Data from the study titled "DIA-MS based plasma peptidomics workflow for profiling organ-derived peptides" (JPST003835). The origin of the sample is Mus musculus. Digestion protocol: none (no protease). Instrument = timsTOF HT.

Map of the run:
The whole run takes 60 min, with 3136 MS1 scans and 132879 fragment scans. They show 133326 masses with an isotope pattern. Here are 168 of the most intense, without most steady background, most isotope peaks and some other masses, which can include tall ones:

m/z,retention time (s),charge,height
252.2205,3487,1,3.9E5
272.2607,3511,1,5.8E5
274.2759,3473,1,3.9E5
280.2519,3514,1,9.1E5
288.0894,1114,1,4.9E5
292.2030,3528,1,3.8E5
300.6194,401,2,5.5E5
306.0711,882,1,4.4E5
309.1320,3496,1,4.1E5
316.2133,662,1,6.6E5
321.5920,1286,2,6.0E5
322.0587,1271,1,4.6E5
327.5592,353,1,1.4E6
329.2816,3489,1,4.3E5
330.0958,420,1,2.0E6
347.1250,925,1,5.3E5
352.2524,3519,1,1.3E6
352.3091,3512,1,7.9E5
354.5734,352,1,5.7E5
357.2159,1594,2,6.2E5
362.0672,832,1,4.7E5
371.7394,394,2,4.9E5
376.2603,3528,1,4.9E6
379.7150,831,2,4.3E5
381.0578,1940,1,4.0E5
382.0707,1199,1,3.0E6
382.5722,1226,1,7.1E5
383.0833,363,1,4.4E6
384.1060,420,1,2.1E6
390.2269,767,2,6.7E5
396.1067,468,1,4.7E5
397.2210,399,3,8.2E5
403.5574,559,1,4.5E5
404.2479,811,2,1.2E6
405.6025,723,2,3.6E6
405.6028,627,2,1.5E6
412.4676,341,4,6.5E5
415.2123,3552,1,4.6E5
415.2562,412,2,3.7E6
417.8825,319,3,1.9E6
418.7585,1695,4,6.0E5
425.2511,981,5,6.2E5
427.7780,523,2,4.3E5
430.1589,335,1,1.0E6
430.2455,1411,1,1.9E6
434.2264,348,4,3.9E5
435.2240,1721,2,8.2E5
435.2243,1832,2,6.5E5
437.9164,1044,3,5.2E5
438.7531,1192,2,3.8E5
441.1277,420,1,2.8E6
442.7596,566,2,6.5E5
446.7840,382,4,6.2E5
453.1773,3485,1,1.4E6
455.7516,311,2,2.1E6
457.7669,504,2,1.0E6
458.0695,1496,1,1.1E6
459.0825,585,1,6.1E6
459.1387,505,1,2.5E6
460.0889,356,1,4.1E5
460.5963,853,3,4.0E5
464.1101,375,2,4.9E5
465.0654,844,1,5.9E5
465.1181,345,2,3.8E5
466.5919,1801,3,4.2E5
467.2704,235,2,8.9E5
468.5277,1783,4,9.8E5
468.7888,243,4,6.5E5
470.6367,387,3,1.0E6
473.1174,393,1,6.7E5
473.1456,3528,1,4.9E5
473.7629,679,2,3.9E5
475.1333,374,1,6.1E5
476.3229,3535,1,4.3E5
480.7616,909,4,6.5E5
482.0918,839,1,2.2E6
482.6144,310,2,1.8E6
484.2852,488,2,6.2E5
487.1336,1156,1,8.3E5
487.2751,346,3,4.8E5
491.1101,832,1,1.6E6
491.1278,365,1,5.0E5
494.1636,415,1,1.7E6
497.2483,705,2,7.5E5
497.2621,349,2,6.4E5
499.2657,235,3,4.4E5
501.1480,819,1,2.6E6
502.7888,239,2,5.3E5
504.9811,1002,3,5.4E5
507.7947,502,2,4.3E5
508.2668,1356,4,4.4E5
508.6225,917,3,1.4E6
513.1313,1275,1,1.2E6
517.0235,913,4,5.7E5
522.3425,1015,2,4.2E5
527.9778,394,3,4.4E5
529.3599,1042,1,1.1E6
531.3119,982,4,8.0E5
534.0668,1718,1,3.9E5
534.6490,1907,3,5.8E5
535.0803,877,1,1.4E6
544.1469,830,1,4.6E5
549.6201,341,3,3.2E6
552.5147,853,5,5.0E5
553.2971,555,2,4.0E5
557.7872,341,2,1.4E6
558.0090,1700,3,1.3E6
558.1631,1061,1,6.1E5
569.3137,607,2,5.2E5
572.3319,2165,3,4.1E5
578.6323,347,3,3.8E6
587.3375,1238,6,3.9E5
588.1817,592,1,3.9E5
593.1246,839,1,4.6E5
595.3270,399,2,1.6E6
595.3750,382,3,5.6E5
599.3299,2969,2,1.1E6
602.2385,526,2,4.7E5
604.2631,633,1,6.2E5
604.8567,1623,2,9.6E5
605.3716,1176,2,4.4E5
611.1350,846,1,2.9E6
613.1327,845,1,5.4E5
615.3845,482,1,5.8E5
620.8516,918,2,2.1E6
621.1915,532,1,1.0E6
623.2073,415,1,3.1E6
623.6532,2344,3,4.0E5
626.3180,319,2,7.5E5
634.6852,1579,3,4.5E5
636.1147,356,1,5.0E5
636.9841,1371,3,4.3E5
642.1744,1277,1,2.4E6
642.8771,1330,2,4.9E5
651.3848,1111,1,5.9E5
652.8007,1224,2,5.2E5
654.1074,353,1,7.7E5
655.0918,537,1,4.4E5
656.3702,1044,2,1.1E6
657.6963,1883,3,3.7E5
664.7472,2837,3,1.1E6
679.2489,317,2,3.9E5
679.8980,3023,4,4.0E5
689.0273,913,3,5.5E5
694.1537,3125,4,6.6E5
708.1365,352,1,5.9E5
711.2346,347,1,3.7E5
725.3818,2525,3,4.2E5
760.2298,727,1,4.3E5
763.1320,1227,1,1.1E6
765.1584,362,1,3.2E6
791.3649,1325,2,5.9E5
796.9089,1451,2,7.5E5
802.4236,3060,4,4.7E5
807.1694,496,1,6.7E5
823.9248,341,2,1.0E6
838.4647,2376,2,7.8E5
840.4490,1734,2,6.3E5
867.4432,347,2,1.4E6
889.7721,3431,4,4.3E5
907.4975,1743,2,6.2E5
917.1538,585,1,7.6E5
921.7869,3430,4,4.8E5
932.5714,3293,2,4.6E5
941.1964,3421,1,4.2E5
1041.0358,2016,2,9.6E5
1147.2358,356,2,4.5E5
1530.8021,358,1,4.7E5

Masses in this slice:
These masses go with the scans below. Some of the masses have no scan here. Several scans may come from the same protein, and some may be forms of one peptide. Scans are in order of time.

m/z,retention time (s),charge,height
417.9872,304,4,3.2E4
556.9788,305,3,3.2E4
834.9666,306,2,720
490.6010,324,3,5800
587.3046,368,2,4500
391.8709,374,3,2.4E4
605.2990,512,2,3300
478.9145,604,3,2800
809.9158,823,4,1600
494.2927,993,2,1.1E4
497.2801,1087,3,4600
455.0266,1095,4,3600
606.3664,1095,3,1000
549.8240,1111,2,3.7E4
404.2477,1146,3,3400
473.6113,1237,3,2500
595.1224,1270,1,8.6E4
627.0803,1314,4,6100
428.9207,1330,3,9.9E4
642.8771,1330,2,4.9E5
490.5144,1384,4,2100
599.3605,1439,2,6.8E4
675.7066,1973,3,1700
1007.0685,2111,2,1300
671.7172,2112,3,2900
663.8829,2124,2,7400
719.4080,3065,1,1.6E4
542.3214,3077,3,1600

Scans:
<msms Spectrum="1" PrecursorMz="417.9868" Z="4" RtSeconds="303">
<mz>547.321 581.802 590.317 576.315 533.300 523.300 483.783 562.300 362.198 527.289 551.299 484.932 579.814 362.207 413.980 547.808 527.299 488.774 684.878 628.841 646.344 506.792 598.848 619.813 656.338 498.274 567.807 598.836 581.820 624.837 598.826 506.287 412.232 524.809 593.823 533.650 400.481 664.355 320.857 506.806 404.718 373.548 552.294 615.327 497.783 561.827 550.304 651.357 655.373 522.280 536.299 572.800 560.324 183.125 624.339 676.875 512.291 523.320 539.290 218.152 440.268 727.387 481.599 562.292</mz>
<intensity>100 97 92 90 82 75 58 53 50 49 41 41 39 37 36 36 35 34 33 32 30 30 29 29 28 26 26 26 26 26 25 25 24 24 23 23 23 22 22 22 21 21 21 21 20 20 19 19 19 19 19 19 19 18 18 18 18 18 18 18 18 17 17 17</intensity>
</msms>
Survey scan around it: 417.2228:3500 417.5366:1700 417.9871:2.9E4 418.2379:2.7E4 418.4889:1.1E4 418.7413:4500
Putative peptide: RAPPETRVSQGKSGKA (0.99)
Protein: Thiosulfate sulfurtransferase (Tst, P52196)
Fragment ions: 218.152 (y2) | 362.207 (y4) | 373.548 (y11^3) | 404.718 (b7^2) | 488.774 (b9-18^2) | 497.783 (b9^2) | 523.300 (a5) | 527.289 (b15^3) | 547.321 (y6) | 551.299 (b5) | 581.802 (b11-17^2) | 590.317 (b11^2) | 615.327 (y12-18^2) | 624.339 (y12^2) | 624.837 (y12^2+i) | 664.355 (y13-17^2)

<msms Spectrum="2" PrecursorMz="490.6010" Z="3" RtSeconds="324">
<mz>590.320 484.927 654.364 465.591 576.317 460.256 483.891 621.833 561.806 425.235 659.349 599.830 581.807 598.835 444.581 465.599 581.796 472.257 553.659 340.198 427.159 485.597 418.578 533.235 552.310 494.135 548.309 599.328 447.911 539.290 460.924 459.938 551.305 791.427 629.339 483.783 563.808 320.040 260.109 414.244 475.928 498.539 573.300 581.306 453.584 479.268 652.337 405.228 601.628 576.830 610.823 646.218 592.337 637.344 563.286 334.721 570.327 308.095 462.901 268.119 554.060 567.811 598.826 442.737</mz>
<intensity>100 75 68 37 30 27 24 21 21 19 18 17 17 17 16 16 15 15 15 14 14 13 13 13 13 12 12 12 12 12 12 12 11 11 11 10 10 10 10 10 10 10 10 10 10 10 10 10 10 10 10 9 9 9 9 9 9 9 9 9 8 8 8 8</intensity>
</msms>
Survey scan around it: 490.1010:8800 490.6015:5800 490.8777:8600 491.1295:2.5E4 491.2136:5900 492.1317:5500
Putative peptide: RAPPETRVSQGKSG (0.99)
Protein: Thiosulfate sulfurtransferase (Tst, P52196)
Fragment ions: 405.228 (b4-17) | 460.256 (y9^2) | 484.927 (precursor-17^3) | 551.305 (b5) | 561.806 (b10^2) | 563.286 (y6) | 573.300 (y11^2) | 581.306 (b11-18^2) | 581.807 (b11-17^2) | 590.320 (b11^2) | 621.833 (y12^2) | 652.337 (b6) | 654.364 (b12^2) | 791.427 (b7-17)

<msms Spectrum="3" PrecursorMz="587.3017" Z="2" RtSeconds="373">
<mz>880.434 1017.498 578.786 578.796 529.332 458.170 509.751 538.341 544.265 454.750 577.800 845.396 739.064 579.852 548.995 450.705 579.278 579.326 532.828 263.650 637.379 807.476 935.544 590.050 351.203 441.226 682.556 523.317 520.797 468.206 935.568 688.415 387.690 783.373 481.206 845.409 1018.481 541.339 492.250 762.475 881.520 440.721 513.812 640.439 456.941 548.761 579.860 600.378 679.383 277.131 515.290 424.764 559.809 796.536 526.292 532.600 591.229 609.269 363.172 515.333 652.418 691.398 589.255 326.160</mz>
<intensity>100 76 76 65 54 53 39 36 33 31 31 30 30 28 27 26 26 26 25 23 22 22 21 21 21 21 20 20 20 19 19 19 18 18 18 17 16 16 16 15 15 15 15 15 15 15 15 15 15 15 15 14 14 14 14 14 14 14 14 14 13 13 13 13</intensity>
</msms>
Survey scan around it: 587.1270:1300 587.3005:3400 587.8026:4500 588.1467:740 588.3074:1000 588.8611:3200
Putative peptide: RHPYGYAGPR (0.99)
Protein: SH3 domain-binding protein 2 (Sh3bp2, Q06649)
Fragment ions: 387.690 (b6^2) | 440.721 (y8^2) | 578.786 (precursor-17^2) | 609.269 (internal PYGYAG) | 845.409 (b7) | 880.434 (y8) | 1017.498 (y9)

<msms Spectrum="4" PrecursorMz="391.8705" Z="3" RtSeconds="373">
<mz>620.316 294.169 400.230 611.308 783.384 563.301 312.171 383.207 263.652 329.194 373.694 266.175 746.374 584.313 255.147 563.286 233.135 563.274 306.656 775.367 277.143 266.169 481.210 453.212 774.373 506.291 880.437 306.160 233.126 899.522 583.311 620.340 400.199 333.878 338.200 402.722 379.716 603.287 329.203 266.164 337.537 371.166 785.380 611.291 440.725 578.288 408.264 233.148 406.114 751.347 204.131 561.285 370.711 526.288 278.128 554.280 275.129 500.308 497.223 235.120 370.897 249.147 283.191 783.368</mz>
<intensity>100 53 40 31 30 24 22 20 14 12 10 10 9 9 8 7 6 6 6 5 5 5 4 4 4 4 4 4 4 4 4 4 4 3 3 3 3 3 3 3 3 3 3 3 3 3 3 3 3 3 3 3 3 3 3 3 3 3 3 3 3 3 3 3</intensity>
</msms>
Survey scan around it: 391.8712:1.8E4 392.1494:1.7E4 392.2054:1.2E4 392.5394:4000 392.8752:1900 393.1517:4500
Putative peptide: RHPYGYAGPR (0.99)
Protein: SH3 domain-binding protein 2 (Sh3bp2, Q06649)
Fragment ions: 235.120 (internal HP) | 255.147 (y2-17) | 266.175 (a2) | 277.143 (b2-17) | 294.169 (b2) | 306.160 (b5^2) | 312.171 (y3-17) | 329.194 (y3) | 383.207 (y4-17) | 400.230 (y4) | 440.725 (y8^2) | 481.210 (internal PYGY) | 526.288 (a4) | 554.280 (b4) | 563.286 (y5) | 583.311 (a5) | 603.287 (y6-17) | 611.308 (b5) | 620.316 (y6) | 746.374 (a6) | 774.373 (b6) | 783.384 (y7) | 880.437 (y8)

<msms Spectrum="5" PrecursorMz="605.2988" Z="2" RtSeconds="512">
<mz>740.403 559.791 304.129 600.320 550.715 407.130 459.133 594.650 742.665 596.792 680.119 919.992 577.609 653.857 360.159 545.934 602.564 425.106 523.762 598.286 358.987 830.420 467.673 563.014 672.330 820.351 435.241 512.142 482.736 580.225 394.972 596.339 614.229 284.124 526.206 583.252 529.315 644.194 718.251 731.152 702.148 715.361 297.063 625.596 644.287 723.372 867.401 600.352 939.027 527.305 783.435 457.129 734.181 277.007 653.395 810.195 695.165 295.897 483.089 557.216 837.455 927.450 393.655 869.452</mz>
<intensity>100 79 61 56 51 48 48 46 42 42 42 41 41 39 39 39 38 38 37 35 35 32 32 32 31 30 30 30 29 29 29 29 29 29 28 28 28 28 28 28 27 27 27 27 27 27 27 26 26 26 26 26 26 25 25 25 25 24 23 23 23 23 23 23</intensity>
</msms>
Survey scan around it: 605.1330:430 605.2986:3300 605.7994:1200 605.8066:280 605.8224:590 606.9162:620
Putative peptide: GPADESGPRPVQ (0.90)
Protein: MAPK regulated corepressor interacting protein 2 (Mcrip2, Q9CQB2)
Fragment ions: 482.736 (b10^2) | 557.216 (b6) | 596.792 (precursor-17^2) | 723.372 (y7-17) | 740.403 (y7) | 867.401 (b9) | 869.452 (y8)

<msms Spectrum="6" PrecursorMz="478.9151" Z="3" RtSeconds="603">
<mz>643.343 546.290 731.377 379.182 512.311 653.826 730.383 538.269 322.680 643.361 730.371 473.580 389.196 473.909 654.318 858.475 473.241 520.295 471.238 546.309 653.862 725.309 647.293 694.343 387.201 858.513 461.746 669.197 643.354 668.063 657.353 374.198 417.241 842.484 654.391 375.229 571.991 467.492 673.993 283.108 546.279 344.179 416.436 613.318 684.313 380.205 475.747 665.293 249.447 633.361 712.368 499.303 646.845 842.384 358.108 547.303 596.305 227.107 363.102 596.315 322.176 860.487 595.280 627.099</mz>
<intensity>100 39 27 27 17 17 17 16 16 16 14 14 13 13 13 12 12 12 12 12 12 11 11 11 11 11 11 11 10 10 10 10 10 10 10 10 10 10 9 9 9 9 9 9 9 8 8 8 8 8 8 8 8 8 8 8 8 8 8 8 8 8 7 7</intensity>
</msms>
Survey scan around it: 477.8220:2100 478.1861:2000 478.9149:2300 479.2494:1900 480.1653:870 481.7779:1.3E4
Putative peptide: KDGFEKSPEELR (0.99)
Protein: Thiosulfate sulfurtransferase (Tst, P52196)
Fragment ions: 322.176 (y5^2) | 344.179 (b6-18^2) | 417.241 (y3) | 473.241 (precursor-17^3) | 473.580 (precursor-17^3+i) | 546.290 (y4) | 596.305 (y10^2) | 643.343 (y5) | 653.826 (y11^2) | 712.368 (y6-18) | 730.371 (y6) | 858.475 (y7)

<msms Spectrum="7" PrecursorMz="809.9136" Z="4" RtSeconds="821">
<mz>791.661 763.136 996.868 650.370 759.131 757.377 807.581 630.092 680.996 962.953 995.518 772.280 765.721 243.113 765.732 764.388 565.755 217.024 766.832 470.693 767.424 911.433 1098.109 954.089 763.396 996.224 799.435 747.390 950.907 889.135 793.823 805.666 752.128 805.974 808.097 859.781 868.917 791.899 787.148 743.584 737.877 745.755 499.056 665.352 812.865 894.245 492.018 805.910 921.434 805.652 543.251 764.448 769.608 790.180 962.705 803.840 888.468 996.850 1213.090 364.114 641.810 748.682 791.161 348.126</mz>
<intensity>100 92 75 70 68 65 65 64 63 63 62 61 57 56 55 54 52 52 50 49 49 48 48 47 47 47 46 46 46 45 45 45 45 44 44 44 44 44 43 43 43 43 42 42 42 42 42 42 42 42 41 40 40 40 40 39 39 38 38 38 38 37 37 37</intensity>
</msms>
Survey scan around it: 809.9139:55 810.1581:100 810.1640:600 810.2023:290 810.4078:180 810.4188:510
Putative peptide: unknown

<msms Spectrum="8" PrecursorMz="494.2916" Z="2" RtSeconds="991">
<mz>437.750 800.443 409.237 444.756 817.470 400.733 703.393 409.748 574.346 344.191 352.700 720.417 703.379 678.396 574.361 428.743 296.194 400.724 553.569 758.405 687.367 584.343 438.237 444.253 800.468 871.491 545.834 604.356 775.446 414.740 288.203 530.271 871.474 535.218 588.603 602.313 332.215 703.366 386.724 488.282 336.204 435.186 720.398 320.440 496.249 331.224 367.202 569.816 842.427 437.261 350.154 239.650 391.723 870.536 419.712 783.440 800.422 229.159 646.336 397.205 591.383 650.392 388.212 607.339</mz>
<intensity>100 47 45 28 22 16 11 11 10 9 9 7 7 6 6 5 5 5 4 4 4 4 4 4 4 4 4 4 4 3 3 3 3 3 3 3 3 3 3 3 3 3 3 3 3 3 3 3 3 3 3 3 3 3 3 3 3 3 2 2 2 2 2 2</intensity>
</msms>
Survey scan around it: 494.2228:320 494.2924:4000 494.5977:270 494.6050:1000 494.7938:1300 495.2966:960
Putative peptide: VAPEFRRL (0.99)
Protein: N-alpha-acetyltransferase 20 (Naa20, P61600)
Fragment ions: 288.203 (y2) | 296.194 (y4^2) | 397.205 (b4) | 400.724 (y6-17^2) | 409.237 (y6^2) | 428.743 (b7^2) | 444.756 (y7^2) | 530.271 (internal PEFR) | 574.346 (y4-17) | 703.393 (y5-17) | 720.417 (y5) | 800.443 (y6-17) | 817.470 (y6) | 871.474 (y7-17)

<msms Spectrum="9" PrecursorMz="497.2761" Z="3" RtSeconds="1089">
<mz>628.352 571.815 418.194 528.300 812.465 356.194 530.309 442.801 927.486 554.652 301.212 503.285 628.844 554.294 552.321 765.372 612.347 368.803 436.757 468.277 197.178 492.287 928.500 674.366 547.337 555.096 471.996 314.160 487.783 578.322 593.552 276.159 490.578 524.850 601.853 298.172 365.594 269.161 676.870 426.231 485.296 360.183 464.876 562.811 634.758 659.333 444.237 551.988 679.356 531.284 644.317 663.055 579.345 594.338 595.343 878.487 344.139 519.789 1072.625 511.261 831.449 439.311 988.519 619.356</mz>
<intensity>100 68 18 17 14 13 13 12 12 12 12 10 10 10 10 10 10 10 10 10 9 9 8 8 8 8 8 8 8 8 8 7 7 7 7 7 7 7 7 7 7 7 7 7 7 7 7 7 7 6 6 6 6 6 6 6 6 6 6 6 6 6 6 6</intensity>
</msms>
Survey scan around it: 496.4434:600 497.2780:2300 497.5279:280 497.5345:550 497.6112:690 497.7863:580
Putative peptide: SFISKDSIQKSLH (0.99)
Protein: Enoyl-CoA delta isomerase 1, mitochondrial (Eci1, P42125)
Fragment ions: 269.161 (y2) | 356.194 (y3) | 418.194 (internal SKDS) | 519.789 (y9-17^2) | 528.300 (y9^2) | 562.811 (y10-18^2) | 571.815 (y10^2) | 594.338 (y5-18) | 612.347 (y5) | 619.356 (y11-18^2) | 628.352 (y11^2) | 765.372 (b7) | 812.465 (y7) | 927.486 (y8) | 988.519 (b9-18)

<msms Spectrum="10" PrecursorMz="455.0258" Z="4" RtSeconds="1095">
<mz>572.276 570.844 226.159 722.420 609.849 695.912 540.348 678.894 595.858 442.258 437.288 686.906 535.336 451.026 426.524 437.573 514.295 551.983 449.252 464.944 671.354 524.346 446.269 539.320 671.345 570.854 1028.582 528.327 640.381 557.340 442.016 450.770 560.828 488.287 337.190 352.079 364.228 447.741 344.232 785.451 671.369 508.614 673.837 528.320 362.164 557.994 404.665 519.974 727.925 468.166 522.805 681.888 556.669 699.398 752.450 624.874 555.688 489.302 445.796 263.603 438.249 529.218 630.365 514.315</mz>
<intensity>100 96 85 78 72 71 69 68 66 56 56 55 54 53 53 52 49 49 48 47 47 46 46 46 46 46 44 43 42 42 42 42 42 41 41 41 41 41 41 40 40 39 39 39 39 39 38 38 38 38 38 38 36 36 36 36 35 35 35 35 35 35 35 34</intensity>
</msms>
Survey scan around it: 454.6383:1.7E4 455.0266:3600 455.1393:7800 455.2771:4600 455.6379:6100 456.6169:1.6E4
Putative peptide: NKAILHLGKDRDVPKL (0.90)
Protein: Protein HTATIP2 (Htatip2, Q9Z2G9)
Fragment ions: 364.228 (y6^2) | 450.770 (precursor-17^4) | 451.026 (precursor-17^4+i) | 514.295 (y9^2) | 519.974 (b14^3) | 540.348 (b5) | 570.844 (y10^2) | 630.365 (y11-18^2) | 686.906 (y12-18^2) | 695.912 (y12^2) | 722.420 (b13-17^2) | 752.450 (y13^2)

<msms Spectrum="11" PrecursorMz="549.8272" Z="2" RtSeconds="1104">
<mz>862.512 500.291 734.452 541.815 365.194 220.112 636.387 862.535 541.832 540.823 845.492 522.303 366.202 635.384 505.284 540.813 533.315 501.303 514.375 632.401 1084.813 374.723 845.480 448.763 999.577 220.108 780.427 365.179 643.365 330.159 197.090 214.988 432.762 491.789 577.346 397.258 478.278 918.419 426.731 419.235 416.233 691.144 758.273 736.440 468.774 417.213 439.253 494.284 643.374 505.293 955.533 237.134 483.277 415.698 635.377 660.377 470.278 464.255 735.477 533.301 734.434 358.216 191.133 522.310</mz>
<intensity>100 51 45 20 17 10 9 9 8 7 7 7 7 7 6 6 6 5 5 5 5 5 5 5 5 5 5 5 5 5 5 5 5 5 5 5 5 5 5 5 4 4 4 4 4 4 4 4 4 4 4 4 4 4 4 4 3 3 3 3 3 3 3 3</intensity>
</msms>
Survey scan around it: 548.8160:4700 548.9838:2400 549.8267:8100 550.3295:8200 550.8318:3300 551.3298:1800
Putative peptide: VHQVLYRAL (0.99)
Protein: Thiosulfate sulfurtransferase (Tst, P52196)
Fragment ions: 237.134 (b2) | 365.194 (b3) | 448.763 (b7^2) | 464.255 (b4) | 478.278 (internal HQVL) | 500.291 (y8^2) | 505.284 (y4-17) | 522.303 (y4) | 540.823 (precursor-18^2) | 577.346 (b5) | 635.384 (y5) | 734.452 (y6) | 845.492 (y7-17) | 862.512 (y7) | 999.577 (y8)

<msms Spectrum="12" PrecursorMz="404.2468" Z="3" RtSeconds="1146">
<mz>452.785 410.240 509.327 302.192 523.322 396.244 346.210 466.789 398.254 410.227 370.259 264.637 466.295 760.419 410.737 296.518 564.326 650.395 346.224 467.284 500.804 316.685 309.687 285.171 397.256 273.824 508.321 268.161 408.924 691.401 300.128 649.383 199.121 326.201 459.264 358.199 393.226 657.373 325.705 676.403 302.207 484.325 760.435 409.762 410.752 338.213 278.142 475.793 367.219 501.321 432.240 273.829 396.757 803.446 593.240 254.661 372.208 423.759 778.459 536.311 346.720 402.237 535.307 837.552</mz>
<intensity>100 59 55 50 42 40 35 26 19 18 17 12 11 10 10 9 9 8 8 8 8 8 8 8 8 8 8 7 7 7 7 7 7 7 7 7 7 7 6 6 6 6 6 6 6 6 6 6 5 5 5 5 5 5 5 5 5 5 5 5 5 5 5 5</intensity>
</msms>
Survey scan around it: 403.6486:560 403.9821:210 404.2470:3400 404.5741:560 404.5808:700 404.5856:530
Putative peptide: RAGLHRQLLF (0.99)
Protein: NADH dehydrogenase [ubiquinone] 1 subunit C2 (Ndufc2, Q9CQ54)
Fragment ions: 268.161 (b5^2) | 285.171 (b3) | 346.210 (b6^2) | 370.259 (a4) | 398.254 (b4) | 410.240 (b7^2) | 466.789 (b8^2) | 523.322 (b9^2) | 535.307 (b5) | 676.403 (y5) | 691.401 (b6)

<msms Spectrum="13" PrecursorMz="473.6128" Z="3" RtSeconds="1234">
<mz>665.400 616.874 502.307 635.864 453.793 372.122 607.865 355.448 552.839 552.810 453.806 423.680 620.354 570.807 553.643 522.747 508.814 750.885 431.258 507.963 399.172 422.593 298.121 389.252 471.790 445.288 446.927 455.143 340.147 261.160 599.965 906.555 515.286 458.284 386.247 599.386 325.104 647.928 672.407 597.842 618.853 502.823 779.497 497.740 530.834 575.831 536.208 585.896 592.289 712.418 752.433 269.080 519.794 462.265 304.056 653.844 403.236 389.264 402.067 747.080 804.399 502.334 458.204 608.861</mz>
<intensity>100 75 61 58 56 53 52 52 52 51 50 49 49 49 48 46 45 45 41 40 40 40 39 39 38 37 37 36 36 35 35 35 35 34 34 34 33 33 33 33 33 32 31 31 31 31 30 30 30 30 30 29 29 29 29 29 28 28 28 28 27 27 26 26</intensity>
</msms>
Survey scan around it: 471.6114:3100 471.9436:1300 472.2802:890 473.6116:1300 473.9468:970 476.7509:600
Putative peptide: WQTPKIYLKNK (0.99)
Protein: Small ribosomal subunit protein mS38 (Aurkaip1, Q9DCJ7)
Fragment ions: 261.160 (y2) | 298.121 (b2-17) | 389.252 (y3) | 453.793 (y7^2) | 502.307 (internal PKIY) | 502.334 (y4) | 552.839 (y9^2) | 607.865 (y10-18^2) | 616.874 (y10^2) | 665.400 (y5)

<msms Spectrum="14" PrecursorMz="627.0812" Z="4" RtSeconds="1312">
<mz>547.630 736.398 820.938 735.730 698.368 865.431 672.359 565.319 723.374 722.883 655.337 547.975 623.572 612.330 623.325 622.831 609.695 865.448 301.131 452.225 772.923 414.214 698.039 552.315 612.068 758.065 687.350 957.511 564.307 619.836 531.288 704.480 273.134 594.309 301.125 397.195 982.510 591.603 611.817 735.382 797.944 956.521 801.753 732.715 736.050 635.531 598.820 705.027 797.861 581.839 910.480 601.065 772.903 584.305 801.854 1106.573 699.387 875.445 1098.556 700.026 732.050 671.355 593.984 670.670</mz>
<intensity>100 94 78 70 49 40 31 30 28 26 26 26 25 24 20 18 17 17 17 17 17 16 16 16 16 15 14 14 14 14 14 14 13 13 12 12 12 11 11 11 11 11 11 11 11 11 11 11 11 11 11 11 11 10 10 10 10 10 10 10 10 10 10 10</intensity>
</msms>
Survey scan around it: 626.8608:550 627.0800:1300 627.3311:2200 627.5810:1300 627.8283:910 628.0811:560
Putative peptide: NWLKEGHPVTSEPSRPEPAVFK (0.90)
Protein: Thiosulfate sulfurtransferase (Tst, P52196)
Fragment ions: 273.134 (a2) | 301.131 (b2) | 397.195 (b3-17) | 414.214 (b3) | 531.288 (b9^2) | 547.630 (y15^3) | 564.307 (y10^2) | 612.330 (y17^3) | 619.836 (y11-18^2) | 622.831 (precursor-17^4) | 655.337 (y18^3) | 671.355 (b5) | 672.359 (y12^2) | 698.039 (y19^3) | 705.027 (b19^3) | 722.883 (y13^2) | 735.730 (y20^3) | 820.938 (y15^2) | 865.431 (b7) | 982.510 (y18^2) | 1106.573 (b20^2)

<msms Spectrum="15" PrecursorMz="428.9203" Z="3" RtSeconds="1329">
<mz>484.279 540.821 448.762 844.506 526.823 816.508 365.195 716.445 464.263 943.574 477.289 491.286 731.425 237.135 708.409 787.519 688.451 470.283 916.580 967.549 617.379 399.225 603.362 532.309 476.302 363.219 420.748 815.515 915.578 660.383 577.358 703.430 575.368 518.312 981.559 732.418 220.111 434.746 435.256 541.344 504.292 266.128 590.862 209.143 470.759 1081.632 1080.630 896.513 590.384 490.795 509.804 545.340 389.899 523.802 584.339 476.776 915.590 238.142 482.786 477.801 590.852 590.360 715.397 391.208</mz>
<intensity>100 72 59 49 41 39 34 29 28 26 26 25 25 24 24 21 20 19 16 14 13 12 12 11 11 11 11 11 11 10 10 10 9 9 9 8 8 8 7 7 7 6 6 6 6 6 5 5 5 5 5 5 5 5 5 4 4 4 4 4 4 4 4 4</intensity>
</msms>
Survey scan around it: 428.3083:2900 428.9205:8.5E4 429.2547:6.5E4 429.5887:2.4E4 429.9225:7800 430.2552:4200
Relative to scan 11, this peptide measures about 186.10 Da heavier. The peaks in common include that scan's b2, b3, b4 and b7^2. Moved by the same mass: scan 11's y4 to 708.409 (y6 here).
Putative peptide: VHQVLYRALVS (0.99)
Protein: Thiosulfate sulfurtransferase (Tst, P52196)
Fragment ions: 209.143 (a2) | 237.135 (b2) | 238.142 (b2+i) | 365.195 (b3) | 391.208 (internal YRA) | 448.762 (b7^2) | 464.263 (b4) | 484.279 (b8^2) | 504.292 (internal LYRA) | 532.309 (b9-17^2) | 540.821 (b9^2) | 545.340 (y5) | 584.339 (y10-18^2) | 590.360 (b10^2) | 708.409 (y6) | 896.513 (b7) | 967.549 (b8) | 1080.630 (b9) | 1081.632 (b9+i)

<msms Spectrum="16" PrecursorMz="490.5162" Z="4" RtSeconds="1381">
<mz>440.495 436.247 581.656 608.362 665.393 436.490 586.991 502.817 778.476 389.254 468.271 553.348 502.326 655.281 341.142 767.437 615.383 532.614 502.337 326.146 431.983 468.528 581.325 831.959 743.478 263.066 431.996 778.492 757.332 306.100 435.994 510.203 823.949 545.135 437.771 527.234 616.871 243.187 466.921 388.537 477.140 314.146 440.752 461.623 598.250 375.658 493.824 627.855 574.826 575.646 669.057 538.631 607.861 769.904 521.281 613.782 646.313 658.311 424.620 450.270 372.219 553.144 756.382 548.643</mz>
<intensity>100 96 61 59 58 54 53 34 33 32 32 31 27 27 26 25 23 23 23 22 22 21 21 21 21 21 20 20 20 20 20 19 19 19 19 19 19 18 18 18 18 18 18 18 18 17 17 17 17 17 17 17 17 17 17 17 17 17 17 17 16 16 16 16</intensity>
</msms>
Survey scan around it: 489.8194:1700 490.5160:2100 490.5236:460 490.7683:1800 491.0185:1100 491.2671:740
Against scan 13, the neutral mass is about 540.22 Da heavier. Shared peaks include scan 13's y3, y4, y5 and y10^2.
Putative peptide: EAPENWQTPKIYLKNK (0.90)
Protein: Small ribosomal subunit protein mS38 (Aurkaip1, Q9DCJ7)
Fragment ions: 372.219 (y3-17) | 389.254 (y3) | 440.495 (y14^4) | 502.326 (y8^2) | 502.337 (y4) | 586.991 (y14^3) | 607.861 (y10-18^2) | 608.362 (y10-17^2) | 616.871 (y10^2) | 665.393 (y5) | 743.478 (internal PKIYLK) | 778.476 (y6)

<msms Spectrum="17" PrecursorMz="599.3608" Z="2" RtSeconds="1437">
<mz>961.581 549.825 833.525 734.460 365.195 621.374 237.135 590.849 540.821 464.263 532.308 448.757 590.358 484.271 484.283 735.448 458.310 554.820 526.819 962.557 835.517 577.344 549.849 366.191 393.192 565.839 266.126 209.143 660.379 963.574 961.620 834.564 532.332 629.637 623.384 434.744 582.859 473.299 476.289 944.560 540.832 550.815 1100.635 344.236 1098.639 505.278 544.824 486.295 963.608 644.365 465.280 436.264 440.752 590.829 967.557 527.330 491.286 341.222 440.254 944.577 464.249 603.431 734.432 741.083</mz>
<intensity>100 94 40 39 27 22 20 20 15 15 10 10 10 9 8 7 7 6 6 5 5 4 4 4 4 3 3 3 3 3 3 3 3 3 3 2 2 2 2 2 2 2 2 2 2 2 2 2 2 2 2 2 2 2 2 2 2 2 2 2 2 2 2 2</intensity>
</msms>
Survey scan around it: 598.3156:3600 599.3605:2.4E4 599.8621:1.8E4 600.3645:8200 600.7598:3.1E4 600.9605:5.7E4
Compared with scan 15, the neutral mass is about 87.03 Da lighter. Shared peaks include that scan's b2, b3, b4, b7^2, b8, b8^2 and b9^2. Shifted by that mass: scan 15's y5 to 458.310 (y4 here), y6 to 621.374 (y5 here).
Putative peptide: VHQVLYRALV (0.99)
Protein: Thiosulfate sulfurtransferase (Tst, P52196)
Fragment ions: 209.143 (a2) | 237.135 (b2) | 266.126 (internal HQ) | 365.195 (b3) | 436.264 (a4) | 440.254 (b7-17^2) | 440.752 (b7-17^2+i) | 448.757 (b7^2) | 458.310 (y4) | 464.263 (b4) | 484.283 (b8^2) | 532.308 (b9-17^2) | 540.821 (b9^2) | 549.825 (y9^2) | 577.344 (b5) | 590.358 (precursor-18^2) | 590.849 (precursor-17^2) | 621.374 (y5) | 734.460 (y6) | 833.525 (y7) | 944.560 (y8-17) | 961.581 (y8) | 967.557 (b8) | 1098.639 (y9)

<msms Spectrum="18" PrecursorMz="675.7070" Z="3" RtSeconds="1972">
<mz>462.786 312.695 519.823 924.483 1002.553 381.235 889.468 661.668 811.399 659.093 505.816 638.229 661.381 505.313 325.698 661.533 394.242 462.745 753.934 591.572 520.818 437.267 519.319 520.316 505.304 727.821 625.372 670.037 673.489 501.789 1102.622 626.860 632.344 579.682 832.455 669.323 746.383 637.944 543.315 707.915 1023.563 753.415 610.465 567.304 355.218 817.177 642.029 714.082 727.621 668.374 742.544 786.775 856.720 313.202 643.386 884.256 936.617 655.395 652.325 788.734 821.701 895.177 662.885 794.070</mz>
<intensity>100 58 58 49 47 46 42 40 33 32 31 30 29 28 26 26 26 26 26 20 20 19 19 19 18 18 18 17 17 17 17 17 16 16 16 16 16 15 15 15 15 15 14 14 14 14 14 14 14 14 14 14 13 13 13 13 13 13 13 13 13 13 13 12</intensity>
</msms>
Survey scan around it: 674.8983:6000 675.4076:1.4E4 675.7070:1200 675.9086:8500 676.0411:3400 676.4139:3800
Putative peptide: (-17.03)-QEAKTQAALVLGSLEARKE (0.90)
Protein: Formimidoyltransferase-cyclodeaminase (Ftcd, Q91XD4)
Fragment ions: 462.745 (b9^2) | 501.789 (y9^2) | 632.344 (y5) | 643.386 (y12^2) | 669.323 (b6) | 670.037 (precursor-17^3) | 811.399 (b8) | 832.455 (y7) | 889.468 (y8) | 924.483 (b9) | 1002.553 (y9) | 1023.563 (b10)

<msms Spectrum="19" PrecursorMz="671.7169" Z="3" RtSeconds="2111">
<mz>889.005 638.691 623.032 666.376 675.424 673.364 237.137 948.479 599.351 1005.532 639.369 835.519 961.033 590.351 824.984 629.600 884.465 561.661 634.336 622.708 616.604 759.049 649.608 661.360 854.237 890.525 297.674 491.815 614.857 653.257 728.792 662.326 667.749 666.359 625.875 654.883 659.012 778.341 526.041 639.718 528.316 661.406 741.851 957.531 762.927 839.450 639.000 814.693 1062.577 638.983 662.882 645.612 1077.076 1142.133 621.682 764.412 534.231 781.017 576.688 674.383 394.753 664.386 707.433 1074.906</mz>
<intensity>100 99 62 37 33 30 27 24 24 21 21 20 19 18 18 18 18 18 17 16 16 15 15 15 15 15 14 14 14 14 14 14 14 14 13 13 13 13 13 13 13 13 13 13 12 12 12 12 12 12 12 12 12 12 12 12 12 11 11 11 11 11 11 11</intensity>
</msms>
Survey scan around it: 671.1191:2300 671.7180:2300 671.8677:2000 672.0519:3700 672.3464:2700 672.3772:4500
Putative peptide: VHQVLYRALVSTKWLAE (0.90)
Protein: Thiosulfate sulfurtransferase (Tst, P52196)
Fragment ions: 237.137 (b2) | 590.351 (b10^2) | 638.691 (y16^3) | 824.984 (y14^2) | 889.005 (y15^2) | 957.531 (y16^2)

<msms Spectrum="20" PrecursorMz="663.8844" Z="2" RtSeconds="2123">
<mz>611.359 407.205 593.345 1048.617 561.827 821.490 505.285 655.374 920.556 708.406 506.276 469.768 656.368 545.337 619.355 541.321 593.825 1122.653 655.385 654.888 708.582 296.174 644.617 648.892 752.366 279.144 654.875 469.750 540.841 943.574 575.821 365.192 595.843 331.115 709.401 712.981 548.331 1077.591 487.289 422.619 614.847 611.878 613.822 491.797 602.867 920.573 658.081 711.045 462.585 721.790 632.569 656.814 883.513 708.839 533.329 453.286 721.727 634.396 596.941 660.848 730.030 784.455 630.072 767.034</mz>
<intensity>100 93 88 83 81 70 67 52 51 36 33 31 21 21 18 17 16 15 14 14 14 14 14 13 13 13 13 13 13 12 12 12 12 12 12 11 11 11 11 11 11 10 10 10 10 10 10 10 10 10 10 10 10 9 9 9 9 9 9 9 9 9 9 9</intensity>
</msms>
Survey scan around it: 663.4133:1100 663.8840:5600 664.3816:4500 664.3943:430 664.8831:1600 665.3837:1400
Relative to scan 15, this peptide measures about 42.02 Da heavier. Recurring here: scan 15's y5 and y6. Moved by the same mass, divided by the ion's charge: that scan's b2 to 279.144, b3 to 407.205, b4 to 506.276, b7^2 to 469.768, b8^2 to 505.285.
Putative peptide: (+42.01)-VHQVLYRALVS (0.99)
Protein: Thiosulfate sulfurtransferase (Tst, P52196)
Fragment ions: 279.144 (b2) | 365.192 (internal HQV) | 407.205 (b3) | 469.768 (b7^2) | 505.285 (b8^2) | 506.276 (b4) | 545.337 (y5) | 561.827 (b9^2) | 593.345 (y10^2) | 611.359 (b10^2) | 619.355 (b5) | 654.875 (precursor-18^2) | 655.374 (precursor-17^2) | 708.406 (y6) | 821.490 (y7) | 920.556 (y8) | 1048.617 (y9) | 1122.653 (b9)

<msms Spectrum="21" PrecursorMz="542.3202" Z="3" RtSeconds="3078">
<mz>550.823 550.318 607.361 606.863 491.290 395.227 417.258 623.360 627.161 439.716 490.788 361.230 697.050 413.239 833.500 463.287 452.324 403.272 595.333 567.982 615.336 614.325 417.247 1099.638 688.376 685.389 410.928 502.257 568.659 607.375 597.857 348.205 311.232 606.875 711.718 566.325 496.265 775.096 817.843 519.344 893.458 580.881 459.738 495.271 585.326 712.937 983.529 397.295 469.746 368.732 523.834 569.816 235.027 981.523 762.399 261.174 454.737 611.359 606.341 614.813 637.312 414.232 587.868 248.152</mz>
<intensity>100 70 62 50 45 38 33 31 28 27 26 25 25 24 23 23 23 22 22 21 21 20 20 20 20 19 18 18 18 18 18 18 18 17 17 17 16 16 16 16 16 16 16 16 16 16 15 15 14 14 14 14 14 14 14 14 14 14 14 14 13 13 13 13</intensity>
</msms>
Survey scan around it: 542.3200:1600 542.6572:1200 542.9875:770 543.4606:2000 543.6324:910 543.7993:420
Putative peptide: EAVILPIKFPHLFT (0.90)
Protein: Vacuolar protein sorting-associated protein 4A (Vps4a, Q8VEJ9) (or a close relative)
Fragment ions: 348.205 (internal PHL) | 395.227 (b4-18) | 413.239 (b4) | 452.324 (internal LPIK) | 495.271 (internal FPHL) | 550.318 (y9^2) | 597.857 (y10-18^2) | 606.863 (y10^2) | 607.361 (y10^2+i) | 614.325 (y5) | 623.360 (b11^2) | 712.937 (y12^2) | 1099.638 (y9)

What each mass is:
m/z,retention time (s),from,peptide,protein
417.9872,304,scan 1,RAPPETRVSQGKSGKA,Tst
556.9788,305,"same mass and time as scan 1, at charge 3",RAPPETRVSQGKSGKA,Tst
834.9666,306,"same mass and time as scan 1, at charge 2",RAPPETRVSQGKSGKA,Tst
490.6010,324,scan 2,RAPPETRVSQGKSG,Tst
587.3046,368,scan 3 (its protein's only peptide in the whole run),RHPYGYAGPR,Sh3bp2 (rests on one peptide)
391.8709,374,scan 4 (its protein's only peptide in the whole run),RHPYGYAGPR,Sh3bp2 (rests on one peptide)
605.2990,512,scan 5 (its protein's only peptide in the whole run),GPADESGPRPVQ,Mcrip2 (rests on one peptide)
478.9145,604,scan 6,KDGFEKSPEELR,Tst
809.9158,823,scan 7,no label,-
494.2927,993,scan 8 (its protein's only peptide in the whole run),VAPEFRRL,Naa20 (rests on one peptide)
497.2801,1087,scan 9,SFISKDSIQKSLH,Eci1
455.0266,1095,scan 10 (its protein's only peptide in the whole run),NKAILHLGKDRDVPKL,Htatip2 (rests on one peptide)
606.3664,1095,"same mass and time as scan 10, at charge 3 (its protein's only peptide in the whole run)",NKAILHLGKDRDVPKL,Htatip2 (rests on one peptide)
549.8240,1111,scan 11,VHQVLYRAL,Tst
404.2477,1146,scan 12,RAGLHRQLLF,Ndufc2
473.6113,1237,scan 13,WQTPKIYLKNK,Aurkaip1
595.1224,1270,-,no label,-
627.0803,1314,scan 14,NWLKEGHPVTSEPSRPEPAVFK,Tst
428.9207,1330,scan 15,VHQVLYRALVS,Tst
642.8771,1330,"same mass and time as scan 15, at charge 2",VHQVLYRALVS,Tst
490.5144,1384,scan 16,EAPENWQTPKIYLKNK,Aurkaip1
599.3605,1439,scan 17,VHQVLYRALV,Tst
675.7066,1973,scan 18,(-17.03)-QEAKTQAALVLGSLEARKE,Ftcd
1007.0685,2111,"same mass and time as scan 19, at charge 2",VHQVLYRALVSTKWLAE,Tst
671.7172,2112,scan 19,VHQVLYRALVSTKWLAE,Tst
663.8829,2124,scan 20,(+42.01)-VHQVLYRALVS,Tst
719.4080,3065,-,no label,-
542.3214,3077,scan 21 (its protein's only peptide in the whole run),EAVILPIKFPHLFT,Vps4a (or a close relative) (rests on one peptide)

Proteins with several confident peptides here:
- Scans 1, 2, 6, 11, 14, 15, 17, 19 and 20: 8 peptides of Thiosulfate sulfurtransferase (Tst, P52196). These scans cover residues 2-18, 133-154, 219-230 and 282-297 of its 297 residues.
- Scans 13 and 16: 2 peptides of Small ribosomal subunit protein mS38 (Aurkaip1, Q9DCJ7). These scans cover residues 185-200 of its 200 residues.